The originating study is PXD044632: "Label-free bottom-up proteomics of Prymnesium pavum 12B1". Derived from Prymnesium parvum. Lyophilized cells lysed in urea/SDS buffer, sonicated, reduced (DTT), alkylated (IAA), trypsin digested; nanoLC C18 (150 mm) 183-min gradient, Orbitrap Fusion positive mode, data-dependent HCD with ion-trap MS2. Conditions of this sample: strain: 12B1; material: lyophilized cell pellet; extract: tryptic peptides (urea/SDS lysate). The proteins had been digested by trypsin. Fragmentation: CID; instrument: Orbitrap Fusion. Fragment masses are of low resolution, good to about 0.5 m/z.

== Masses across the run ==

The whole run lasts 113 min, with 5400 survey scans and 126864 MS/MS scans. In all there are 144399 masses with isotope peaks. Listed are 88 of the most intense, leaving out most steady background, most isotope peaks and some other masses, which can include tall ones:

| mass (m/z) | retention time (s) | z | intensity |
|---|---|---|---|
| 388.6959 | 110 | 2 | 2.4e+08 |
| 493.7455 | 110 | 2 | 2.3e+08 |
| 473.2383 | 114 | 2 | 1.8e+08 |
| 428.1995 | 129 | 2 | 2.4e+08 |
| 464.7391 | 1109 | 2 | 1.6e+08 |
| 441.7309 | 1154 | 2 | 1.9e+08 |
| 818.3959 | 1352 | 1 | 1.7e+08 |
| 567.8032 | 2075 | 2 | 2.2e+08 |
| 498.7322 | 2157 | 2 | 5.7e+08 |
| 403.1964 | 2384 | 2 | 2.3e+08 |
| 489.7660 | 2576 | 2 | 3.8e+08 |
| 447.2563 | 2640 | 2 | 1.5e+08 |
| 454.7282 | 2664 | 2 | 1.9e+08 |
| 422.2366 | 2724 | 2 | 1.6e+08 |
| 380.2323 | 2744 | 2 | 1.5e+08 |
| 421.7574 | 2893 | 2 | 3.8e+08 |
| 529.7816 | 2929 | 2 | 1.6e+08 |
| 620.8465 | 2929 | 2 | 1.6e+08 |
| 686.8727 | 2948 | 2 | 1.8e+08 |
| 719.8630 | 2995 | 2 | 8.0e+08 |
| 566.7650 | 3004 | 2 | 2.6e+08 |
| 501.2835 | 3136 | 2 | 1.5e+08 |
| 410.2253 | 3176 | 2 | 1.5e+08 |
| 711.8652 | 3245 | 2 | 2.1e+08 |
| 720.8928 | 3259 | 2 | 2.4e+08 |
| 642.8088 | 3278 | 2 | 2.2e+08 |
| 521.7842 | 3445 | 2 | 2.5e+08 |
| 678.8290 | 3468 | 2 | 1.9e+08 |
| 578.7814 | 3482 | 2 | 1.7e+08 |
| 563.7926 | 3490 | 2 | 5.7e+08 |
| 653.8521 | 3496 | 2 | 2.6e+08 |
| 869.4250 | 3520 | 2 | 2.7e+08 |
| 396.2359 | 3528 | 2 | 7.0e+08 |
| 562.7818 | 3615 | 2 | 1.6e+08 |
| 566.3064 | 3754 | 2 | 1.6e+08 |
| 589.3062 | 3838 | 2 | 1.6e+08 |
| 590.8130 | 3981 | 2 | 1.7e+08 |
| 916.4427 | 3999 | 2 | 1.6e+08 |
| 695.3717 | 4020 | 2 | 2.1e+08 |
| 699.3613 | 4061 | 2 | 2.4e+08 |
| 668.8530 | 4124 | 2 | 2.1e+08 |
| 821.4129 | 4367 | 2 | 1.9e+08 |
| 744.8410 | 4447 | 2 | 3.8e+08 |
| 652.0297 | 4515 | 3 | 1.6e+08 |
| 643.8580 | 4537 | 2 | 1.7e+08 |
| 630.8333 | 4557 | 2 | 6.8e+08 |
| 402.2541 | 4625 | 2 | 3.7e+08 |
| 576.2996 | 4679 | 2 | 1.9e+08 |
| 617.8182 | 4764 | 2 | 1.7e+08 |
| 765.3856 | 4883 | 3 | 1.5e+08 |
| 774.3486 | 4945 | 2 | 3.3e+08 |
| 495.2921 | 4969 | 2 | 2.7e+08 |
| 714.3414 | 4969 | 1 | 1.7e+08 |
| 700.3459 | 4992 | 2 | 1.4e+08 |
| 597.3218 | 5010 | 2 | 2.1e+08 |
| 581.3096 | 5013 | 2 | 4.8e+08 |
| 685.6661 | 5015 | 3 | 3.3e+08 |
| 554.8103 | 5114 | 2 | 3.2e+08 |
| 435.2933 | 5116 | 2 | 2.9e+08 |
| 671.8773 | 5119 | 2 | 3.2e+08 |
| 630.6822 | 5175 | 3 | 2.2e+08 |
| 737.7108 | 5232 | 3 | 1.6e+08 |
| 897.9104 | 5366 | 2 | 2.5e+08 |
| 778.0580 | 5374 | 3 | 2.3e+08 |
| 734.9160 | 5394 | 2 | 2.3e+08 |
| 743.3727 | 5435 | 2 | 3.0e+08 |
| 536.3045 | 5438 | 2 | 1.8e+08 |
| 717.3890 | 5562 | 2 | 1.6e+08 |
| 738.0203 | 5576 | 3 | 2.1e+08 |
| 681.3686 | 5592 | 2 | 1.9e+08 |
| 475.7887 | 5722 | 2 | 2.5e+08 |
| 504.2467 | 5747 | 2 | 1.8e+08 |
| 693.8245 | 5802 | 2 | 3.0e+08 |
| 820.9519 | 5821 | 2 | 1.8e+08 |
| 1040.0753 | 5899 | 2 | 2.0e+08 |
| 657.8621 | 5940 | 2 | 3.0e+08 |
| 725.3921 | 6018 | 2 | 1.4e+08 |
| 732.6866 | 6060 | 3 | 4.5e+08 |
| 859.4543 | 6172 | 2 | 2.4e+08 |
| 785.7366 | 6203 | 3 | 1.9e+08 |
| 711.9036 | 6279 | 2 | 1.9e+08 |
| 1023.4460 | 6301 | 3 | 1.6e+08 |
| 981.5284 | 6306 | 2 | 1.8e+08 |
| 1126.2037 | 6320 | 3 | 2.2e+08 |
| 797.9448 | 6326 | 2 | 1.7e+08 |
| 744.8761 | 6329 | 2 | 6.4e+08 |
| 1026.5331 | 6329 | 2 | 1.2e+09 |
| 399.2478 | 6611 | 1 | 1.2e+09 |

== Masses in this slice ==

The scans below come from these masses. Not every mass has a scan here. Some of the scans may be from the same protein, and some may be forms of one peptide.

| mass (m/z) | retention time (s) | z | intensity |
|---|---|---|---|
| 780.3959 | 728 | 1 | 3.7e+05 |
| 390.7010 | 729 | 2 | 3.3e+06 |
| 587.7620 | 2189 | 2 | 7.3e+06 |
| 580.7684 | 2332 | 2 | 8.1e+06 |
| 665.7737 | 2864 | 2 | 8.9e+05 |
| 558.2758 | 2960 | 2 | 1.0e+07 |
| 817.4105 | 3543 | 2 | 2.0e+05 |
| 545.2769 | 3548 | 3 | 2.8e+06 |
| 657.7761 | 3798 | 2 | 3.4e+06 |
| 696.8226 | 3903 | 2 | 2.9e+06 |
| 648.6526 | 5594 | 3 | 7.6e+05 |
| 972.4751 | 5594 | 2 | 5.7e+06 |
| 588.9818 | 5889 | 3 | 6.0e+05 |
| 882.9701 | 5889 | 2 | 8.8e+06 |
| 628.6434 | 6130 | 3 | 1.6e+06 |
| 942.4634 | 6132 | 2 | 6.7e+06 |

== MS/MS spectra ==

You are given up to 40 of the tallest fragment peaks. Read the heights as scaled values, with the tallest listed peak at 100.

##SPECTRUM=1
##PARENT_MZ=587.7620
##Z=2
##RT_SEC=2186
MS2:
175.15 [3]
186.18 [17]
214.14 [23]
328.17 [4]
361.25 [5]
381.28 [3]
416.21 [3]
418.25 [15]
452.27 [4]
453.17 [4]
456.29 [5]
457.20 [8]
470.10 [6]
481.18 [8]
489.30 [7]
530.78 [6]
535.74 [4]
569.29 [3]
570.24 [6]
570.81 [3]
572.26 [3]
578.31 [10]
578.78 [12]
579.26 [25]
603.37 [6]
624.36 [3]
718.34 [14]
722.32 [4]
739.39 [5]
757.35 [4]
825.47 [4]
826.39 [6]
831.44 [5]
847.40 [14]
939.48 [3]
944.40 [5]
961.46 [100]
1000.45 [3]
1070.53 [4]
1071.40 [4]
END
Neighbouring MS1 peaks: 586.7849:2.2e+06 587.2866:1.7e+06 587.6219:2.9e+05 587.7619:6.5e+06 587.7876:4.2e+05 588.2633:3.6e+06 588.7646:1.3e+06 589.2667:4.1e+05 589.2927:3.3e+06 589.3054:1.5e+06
Explained peaks:
- y(1) +R, 175.15
- y(2) +W, 361.25
- y(3) +G, 418.25
- y(4) +A, 489.30
- y(5) +N, 603.37
- y(6) +D, 718.34
- y(7) +E, 847.40
- y(8) +N, 961.46
- y(8)^2, 481.18
- y(9)^2 +V, 530.78
- b(2) +NV, 214.14
- b(3) +N, 328.17
- b(4) +E, 457.20
- b(5) +D, 572.26
- b(7) +NA, 757.35
- b(9) +GW, 1000.45
- y(8)-NH3, 944.40
- b(7)-H2O, 739.39
- a(2), 186.18
- p-H2O^2, 578.78
Sequence: NVNEDNAGWR - 99%
Source protein: UTP-monosaccharide-1-phosphate uridylyltransferase (AB1Y20_004772, A0AB34IZT6)

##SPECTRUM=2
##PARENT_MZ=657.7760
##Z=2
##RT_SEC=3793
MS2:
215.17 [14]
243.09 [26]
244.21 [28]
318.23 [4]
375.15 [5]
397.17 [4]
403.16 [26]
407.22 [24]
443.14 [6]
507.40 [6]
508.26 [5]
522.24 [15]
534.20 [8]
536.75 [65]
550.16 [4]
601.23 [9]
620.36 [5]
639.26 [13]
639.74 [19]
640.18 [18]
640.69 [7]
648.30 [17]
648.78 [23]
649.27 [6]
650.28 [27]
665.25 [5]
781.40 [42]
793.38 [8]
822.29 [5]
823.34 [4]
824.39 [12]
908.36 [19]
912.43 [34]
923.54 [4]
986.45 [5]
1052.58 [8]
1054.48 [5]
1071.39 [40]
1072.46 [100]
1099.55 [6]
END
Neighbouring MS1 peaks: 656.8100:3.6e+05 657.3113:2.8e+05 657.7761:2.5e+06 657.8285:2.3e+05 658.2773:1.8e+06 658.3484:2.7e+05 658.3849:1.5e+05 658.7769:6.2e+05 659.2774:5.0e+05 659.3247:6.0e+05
Explained peaks:
- y(2) +PK, 244.21
- y(3) +Y, 407.22
- y(4) +D, 522.24
- y(5) +Q, 650.28
- y(6) +M, 781.40
- y(7) +M, 912.43
- y(8) +C[+57.0215], 1072.46
- y(8)^2, 536.75
- y(9)^2 +E, 601.23
- b(2) +LE, 243.09
- b(3) +C[+57.0215], 403.16
- b(4) +M, 534.20
- b(5) +M, 665.25
- b(6) +Q, 793.38
- b(7) +D, 908.36
- b(8) +Y, 1071.39
- a(2), 215.17
- a(3), 375.15
- p-H2O^2, 648.78
Sequence: LEC[+57.0215]MMQDYPK - 99%
Source protein: UTP-monosaccharide-1-phosphate uridylyltransferase (AB1Y20_004772, A0AB34IZT6)

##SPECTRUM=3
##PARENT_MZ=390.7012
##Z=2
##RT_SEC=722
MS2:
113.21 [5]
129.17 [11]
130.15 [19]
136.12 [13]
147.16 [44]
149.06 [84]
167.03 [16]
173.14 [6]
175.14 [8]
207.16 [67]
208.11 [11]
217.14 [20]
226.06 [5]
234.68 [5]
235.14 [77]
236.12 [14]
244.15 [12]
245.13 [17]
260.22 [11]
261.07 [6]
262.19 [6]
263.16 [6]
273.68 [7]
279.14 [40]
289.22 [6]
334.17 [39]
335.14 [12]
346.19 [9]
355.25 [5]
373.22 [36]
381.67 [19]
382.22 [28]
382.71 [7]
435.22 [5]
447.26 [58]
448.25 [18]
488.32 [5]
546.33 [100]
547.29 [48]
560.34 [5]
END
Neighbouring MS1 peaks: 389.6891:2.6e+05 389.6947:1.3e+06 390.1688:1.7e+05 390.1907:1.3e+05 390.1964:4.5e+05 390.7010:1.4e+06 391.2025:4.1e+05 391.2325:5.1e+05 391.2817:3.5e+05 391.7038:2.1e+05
Explained peaks:
- y(1) +R, 175.14
- y(3) +NG, 346.19
- y(4) +T, 447.26
- y(5) +V, 546.33
- y(5)^2, 273.68
- y(6)^2 +Y, 355.25
- b(2) +AY, 235.14
- b(3) +V, 334.17
- b(4) +T, 435.22
- b(2)-H2O, 217.14
- a(2), 207.16
- p-H2O^2, 381.67
- immonium Y, 136.12
- y(4) 13C, 448.25
- y(5) 13C, 547.29
Sequence: AYVTNGR - 95%
Source protein: UTP-monosaccharide-1-phosphate uridylyltransferase (AB1Y20_004772, A0AB34IZT6)

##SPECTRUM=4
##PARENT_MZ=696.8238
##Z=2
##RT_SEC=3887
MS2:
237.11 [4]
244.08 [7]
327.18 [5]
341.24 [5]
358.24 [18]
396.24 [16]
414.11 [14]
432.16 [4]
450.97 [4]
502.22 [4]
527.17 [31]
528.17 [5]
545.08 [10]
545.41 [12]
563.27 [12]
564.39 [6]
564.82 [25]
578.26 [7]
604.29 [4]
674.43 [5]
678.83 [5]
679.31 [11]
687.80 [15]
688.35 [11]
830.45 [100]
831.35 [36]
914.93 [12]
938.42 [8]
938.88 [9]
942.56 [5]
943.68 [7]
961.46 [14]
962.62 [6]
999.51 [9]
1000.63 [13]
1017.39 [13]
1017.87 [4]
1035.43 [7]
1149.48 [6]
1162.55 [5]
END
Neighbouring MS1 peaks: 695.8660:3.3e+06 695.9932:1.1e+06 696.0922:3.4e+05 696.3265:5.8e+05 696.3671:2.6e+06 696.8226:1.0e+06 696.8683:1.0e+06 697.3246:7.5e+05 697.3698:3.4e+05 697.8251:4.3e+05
Explained peaks:
- y(2) +PK, 244.08
- y(3) +N, 358.24
- y(5) +FV, 604.29
- y(7) +PE, 830.45
- y(8) +M, 961.46
- y(11) +GGS, 1162.55
- b(5), 432.16
- b(6) +M, 563.27
- b(10), 1035.43
- b(11) +N, 1149.48
- y(3)-NH3, 341.24
- b(4)-H2O, 327.18
- b(5)-H2O, 414.11
- b(10)-H2O, 1017.39
- p-H2O^2, 687.80
- b(6) 13C, 564.39
- y(7) 13C, 831.35
- y(8) 13C, 962.62
Sequence: ETGGSMPEFVNPK - 99%
Source protein: UTP-monosaccharide-1-phosphate uridylyltransferase (AB1Y20_004772, A0AB34IZT6)

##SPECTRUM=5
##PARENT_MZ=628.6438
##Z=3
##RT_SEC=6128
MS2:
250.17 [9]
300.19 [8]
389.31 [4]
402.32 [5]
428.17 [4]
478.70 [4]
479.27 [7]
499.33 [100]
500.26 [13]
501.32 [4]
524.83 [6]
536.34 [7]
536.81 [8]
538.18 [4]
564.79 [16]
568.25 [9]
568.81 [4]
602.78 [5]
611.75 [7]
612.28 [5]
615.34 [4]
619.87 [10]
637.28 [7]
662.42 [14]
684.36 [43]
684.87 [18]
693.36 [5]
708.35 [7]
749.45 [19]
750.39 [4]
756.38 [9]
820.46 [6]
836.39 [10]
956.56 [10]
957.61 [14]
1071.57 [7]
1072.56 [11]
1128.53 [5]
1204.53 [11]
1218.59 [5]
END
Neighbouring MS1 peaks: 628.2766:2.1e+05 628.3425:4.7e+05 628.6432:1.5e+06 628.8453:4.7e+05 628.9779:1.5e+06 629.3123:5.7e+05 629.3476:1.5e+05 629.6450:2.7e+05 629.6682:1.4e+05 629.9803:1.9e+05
Explained peaks:
- y(4), 402.32
- y(5) +P, 499.33
- y(5)^2, 250.17
- y(6) +Y, 662.42
- y(7) +S, 749.45
- y(8) +A, 820.46
- y(10)^2 +LD, 524.83
- b(4), 538.18
- b(5) +V, 637.28
- b(6) +A, 708.35
- b(7) +Q, 836.39
- b(10)^2 +LDA, 568.25
- b(11)^2 +S, 611.75
- b(12)^2 +Y, 693.36
- y(12)-H2O^2, 615.34
- b(11)-H2O, 1204.53
- b(11)-H2O^2, 602.78
- b(12)-H2O^2, 684.36
- y(5) 13C, 500.26
- y(7) 13C, 750.39
Sequence: FFDQVAQLDASYPGGLR - 99%
Source protein: UTP-monosaccharide-1-phosphate uridylyltransferase (AB1Y20_004772, A0AB34IZT6)

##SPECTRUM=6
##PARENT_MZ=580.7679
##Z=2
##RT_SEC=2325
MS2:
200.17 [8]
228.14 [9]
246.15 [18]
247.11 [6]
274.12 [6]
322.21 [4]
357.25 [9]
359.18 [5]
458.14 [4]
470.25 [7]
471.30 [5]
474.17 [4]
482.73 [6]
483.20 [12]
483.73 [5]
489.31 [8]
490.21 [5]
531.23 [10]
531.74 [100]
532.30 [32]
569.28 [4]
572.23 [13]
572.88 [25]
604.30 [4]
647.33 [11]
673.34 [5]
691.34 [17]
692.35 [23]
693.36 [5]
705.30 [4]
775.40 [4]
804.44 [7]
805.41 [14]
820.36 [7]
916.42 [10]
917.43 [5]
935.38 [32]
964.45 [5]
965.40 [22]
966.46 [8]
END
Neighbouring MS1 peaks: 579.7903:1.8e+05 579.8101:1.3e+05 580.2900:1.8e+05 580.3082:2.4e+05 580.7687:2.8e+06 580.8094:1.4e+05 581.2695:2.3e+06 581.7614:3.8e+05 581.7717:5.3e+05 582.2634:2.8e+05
Explained peaks:
- y(2) +AR, 246.15
- y(4) +NE, 489.31
- y(5) +D, 604.30
- y(6) +S, 691.34
- y(7) +L, 804.44
- y(8) +C[+57.0215], 964.45
- y(8)^2, 483.20
- y(9)^2 +P, 531.23
- b(3) +VPC[+57.0215], 357.25
- b(4) +L, 470.25
- y(2)-H2O, 228.14
- y(6)-H2O, 673.34
Sequence: VPC[+57.0215]LSDNEAR - 99%
Source protein: UTP-monosaccharide-1-phosphate uridylyltransferase (AB1Y20_004772, A0AB34IZT6)

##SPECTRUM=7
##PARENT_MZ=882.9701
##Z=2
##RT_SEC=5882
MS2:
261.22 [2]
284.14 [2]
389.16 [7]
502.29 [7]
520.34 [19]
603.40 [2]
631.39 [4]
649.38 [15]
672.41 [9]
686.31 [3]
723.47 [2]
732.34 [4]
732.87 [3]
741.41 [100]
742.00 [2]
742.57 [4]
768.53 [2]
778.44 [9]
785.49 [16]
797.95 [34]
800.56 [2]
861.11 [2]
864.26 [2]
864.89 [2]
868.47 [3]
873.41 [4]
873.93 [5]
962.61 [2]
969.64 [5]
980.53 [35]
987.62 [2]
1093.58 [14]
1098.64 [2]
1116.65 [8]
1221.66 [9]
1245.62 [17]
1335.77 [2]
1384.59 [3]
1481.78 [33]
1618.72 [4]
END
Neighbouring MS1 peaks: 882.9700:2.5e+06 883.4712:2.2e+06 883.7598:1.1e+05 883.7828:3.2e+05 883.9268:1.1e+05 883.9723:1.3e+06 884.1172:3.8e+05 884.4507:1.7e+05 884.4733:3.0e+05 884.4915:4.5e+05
Explained peaks:
- y(4), 520.34
- y(5) +E, 649.38
- y(6) +E, 778.44
- y(8) +TT, 980.53
- y(9) +I, 1093.58
- y(10) +Q, 1221.66
- y(11) +Y, 1384.59
- y(12) +P, 1481.78
- y(12)^2, 741.41
- y(13)^2 +L, 797.95
- b(3) +VAL, 284.14
- b(6) +PYQ, 672.41
- b(7) +I, 785.49
- b(9) +TT, 987.62
- b(10) +E, 1116.65
- b(11) +E, 1245.62
- b(14) +PYL, 1618.72
- y(4)-H2O, 502.29
- y(5)-H2O, 631.39
- y(12)-H2O^2, 732.34
- b(7)-NH3, 768.53
- b(8)-H2O, 868.47
- b(9)-H2O, 969.64
- b(10)-H2O, 1098.64
- p-H2O^2, 873.93
Sequence: VALPYQITTEEPYLK - 99%
Source protein: UTP-monosaccharide-1-phosphate uridylyltransferase (AB1Y20_004772, A0AB34IZT6)

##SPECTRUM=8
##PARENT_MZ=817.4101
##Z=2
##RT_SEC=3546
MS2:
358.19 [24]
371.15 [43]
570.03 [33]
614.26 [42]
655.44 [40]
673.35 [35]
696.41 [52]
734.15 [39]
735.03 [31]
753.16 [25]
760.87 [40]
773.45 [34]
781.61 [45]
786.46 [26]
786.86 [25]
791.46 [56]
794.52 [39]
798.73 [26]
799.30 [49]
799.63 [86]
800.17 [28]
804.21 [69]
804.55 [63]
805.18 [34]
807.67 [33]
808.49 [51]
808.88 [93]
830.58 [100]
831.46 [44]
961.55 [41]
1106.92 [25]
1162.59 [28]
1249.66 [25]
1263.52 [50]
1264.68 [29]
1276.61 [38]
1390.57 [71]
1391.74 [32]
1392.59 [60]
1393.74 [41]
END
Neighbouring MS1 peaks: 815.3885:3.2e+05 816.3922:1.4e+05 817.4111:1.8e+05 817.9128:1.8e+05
Compared with scan 4, this peptide measures about 241.17 Da heavier. Recurring here: that scan's y(3), y(7), y(8) and y(11). Shifted by that mass: that scan's b(5) to 673.35 (b(7) here), b(6) to 804.21 (b(8) here), b(10) to 1276.61 (b(12) here), b(11) to 1390.57 (b(13) here).
Explained peaks:
- y(3) +NPK, 358.19
- y(7), 830.58
- y(8) +M, 961.55
- y(11) +GGS, 1162.59
- y(12) +T, 1263.52
- y(13) +E, 1392.59
- y(14)^2 +K, 760.87
- b(3) +LKE, 371.15
- b(7), 673.35
- b(8) +M, 804.21
- b(12), 1276.61
- b(13) +N, 1390.57
- b(8)-H2O, 786.46
- p-H2O^2, 808.49
- y(7) 13C, 831.46
- y(12) 13C, 1264.68
- b(13) 13C, 1391.74
- y(13) 13C, 1393.74
Sequence: LKETGGSMPEFVNPK - 99%
Source protein: UTP-monosaccharide-1-phosphate uridylyltransferase (AB1Y20_004772, A0AB34IZT6)

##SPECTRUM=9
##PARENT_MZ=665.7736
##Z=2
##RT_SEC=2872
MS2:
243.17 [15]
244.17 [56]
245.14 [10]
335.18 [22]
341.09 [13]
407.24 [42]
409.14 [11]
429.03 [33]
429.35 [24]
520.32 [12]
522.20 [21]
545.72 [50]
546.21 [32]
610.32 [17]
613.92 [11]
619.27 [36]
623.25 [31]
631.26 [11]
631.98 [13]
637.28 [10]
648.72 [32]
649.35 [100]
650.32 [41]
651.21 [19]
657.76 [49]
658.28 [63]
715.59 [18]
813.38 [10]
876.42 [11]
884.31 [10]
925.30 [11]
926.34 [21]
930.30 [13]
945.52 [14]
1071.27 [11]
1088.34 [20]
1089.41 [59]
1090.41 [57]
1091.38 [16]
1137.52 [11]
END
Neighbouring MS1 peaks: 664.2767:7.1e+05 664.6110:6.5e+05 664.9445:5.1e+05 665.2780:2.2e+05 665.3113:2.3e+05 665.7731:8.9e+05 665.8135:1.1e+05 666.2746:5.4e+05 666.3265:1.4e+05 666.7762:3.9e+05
Relative to scan 2, the neutral mass is about 16.00 Da heavier. Shared peaks include that scan's b(2), y(2), y(3), y(4) and y(5). Moved by the same mass: scan 2's y(8) to 1088.34.
Explained peaks:
- y(2) +PK, 244.17
- y(3) +Y, 407.24
- y(4) +D, 522.20
- y(5) +Q, 650.32
- y(8) +C[+57.0215]MM[+15.9949], 1088.34
- b(2) +LE, 243.17
- p-NH3^2, 657.76
- y(5) 13C, 651.21
Sequence: LEC[+57.0215]MM[+15.9949]QDYPK - 60%; or LEC[+57.0215]M[+15.9949]MQDYPK - 35%
The site of the modification is ambiguous.
Source protein: UTP-monosaccharide-1-phosphate uridylyltransferase (AB1Y20_004772, A0AB34IZT6)

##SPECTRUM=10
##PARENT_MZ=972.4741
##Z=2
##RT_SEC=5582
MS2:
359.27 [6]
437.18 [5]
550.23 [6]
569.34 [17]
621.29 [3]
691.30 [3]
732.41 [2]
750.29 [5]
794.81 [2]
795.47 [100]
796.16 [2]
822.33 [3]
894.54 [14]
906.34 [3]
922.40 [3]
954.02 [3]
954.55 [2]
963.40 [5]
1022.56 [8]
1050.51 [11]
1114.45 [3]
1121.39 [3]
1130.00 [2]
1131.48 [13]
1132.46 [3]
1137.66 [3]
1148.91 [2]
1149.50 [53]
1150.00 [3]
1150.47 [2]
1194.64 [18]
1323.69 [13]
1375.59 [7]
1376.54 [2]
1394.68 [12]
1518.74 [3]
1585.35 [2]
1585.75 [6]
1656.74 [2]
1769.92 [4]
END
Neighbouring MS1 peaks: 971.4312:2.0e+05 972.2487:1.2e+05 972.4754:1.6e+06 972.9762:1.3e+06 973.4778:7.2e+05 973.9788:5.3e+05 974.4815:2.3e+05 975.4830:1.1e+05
Explained peaks:
- y(3) +AIR, 359.27
- y(5) +PL, 569.34
- y(7) +PE, 795.47
- y(8) +V, 894.54
- y(9) +Q, 1022.56
- y(10) +D, 1137.66
- y(11) +G, 1194.64
- y(12) +E, 1323.69
- y(13) +A, 1394.68
- b(3) +FC[+57.0215]E, 437.18
- b(4) +I, 550.23
- b(5) +A, 621.29
- b(6) +E, 750.29
- b(8) +GD, 922.40
- b(9) +Q, 1050.51
- b(10) +V, 1149.50
- b(12) +PE, 1375.59
- b(14) +PL, 1585.75
- b(15) +A, 1656.74
- b(16) +I, 1769.92
- b(6)-H2O, 732.41
- b(10)-H2O, 1131.48
- p-H2O^2, 963.40
- b(12) 13C, 1376.54
Sequence: FC[+57.0215]EIAEGDQVPEPLAIR - 99%
Source protein: UTP-monosaccharide-1-phosphate uridylyltransferase (AB1Y20_004772, A0AB34IZT6)

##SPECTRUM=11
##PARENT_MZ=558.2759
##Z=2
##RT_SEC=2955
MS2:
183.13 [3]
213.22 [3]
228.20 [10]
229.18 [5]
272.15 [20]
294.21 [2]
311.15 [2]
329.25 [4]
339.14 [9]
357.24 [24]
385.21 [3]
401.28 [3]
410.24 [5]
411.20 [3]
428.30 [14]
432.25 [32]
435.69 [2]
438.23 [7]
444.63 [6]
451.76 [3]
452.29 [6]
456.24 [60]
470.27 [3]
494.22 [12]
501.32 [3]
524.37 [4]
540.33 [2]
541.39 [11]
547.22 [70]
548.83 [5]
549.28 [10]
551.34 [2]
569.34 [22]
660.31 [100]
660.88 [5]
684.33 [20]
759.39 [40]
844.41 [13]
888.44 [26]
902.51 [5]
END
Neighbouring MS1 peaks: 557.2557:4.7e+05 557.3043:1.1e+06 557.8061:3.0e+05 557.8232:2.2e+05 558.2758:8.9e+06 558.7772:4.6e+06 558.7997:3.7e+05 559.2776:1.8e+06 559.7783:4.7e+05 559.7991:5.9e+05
Explained peaks:
- y(2) +PR, 272.15
- y(3) +C[+57.0215], 432.25
- y(4) +D, 547.22
- y(5) +I, 660.31
- y(6) +V, 759.39
- y(7) +E, 888.44
- y(7)^2, 444.63
- y(8)^2 +V, 494.22
- b(3) +AGV, 228.20
- b(4) +E, 357.24
- b(5) +V, 456.24
- b(6) +I, 569.34
- b(7) +D, 684.33
- b(8) +C[+57.0215], 844.41
- b(4)-H2O, 339.14
- b(5)-H2O, 438.23
- b(6)-H2O, 551.34
- a(4), 329.25
- a(5), 428.30
- a(6), 541.39
- p-H2O^2, 549.28
Sequence: AGVEVIDC[+57.0215]PR - 99%
Source protein: UTP-monosaccharide-1-phosphate uridylyltransferase (AB1Y20_004772, A0AB34IZT6)

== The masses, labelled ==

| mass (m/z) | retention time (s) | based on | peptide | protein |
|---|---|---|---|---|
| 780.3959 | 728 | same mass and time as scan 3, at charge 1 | AYVTNGR | UTP-monosaccharide-1-phosphate uridylyltransferase (A0AB34IZT6) |
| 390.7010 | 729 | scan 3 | AYVTNGR | UTP-monosaccharide-1-phosphate uridylyltransferase (A0AB34IZT6) |
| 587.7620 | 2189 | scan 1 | NVNEDNAGWR | UTP-monosaccharide-1-phosphate uridylyltransferase (A0AB34IZT6) |
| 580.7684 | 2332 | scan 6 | VPC[+57.0215]LSDNEAR | UTP-monosaccharide-1-phosphate uridylyltransferase (A0AB34IZT6) |
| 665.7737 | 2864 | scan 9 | LEC[+57.0215]MM[+15.9949]QDYPK (site uncertain) | UTP-monosaccharide-1-phosphate uridylyltransferase (A0AB34IZT6) |
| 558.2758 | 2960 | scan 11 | AGVEVIDC[+57.0215]PR | UTP-monosaccharide-1-phosphate uridylyltransferase (A0AB34IZT6) |
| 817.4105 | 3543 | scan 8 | LKETGGSMPEFVNPK | UTP-monosaccharide-1-phosphate uridylyltransferase (A0AB34IZT6) |
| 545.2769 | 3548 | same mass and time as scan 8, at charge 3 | LKETGGSMPEFVNPK | UTP-monosaccharide-1-phosphate uridylyltransferase (A0AB34IZT6) |
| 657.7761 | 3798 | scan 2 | LEC[+57.0215]MMQDYPK | UTP-monosaccharide-1-phosphate uridylyltransferase (A0AB34IZT6) |
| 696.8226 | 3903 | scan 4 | ETGGSMPEFVNPK | UTP-monosaccharide-1-phosphate uridylyltransferase (A0AB34IZT6) |
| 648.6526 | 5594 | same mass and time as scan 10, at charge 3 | FC[+57.0215]EIAEGDQVPEPLAIR | UTP-monosaccharide-1-phosphate uridylyltransferase (A0AB34IZT6) |
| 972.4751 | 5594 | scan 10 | FC[+57.0215]EIAEGDQVPEPLAIR | UTP-monosaccharide-1-phosphate uridylyltransferase (A0AB34IZT6) |
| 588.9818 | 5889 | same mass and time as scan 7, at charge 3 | VALPYQITTEEPYLK | UTP-monosaccharide-1-phosphate uridylyltransferase (A0AB34IZT6) |
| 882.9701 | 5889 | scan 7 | VALPYQITTEEPYLK | UTP-monosaccharide-1-phosphate uridylyltransferase (A0AB34IZT6) |
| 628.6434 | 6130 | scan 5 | FFDQVAQLDASYPGGLR | UTP-monosaccharide-1-phosphate uridylyltransferase (A0AB34IZT6) |
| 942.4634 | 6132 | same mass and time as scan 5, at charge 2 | FFDQVAQLDASYPGGLR | UTP-monosaccharide-1-phosphate uridylyltransferase (A0AB34IZT6) |

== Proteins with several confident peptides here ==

- Scans 1, 2, 3, 4, 5, 6, 7, 8, 9, 10 and 11: 10 peptides of UTP-monosaccharide-1-phosphate uridylyltransferase (AB1Y20_004772, A0AB34IZT6). These scans cover residues 36-59, 126-140, 202-211, 358-372, 387-396, 469-478 and 544-570 of its 597 residues.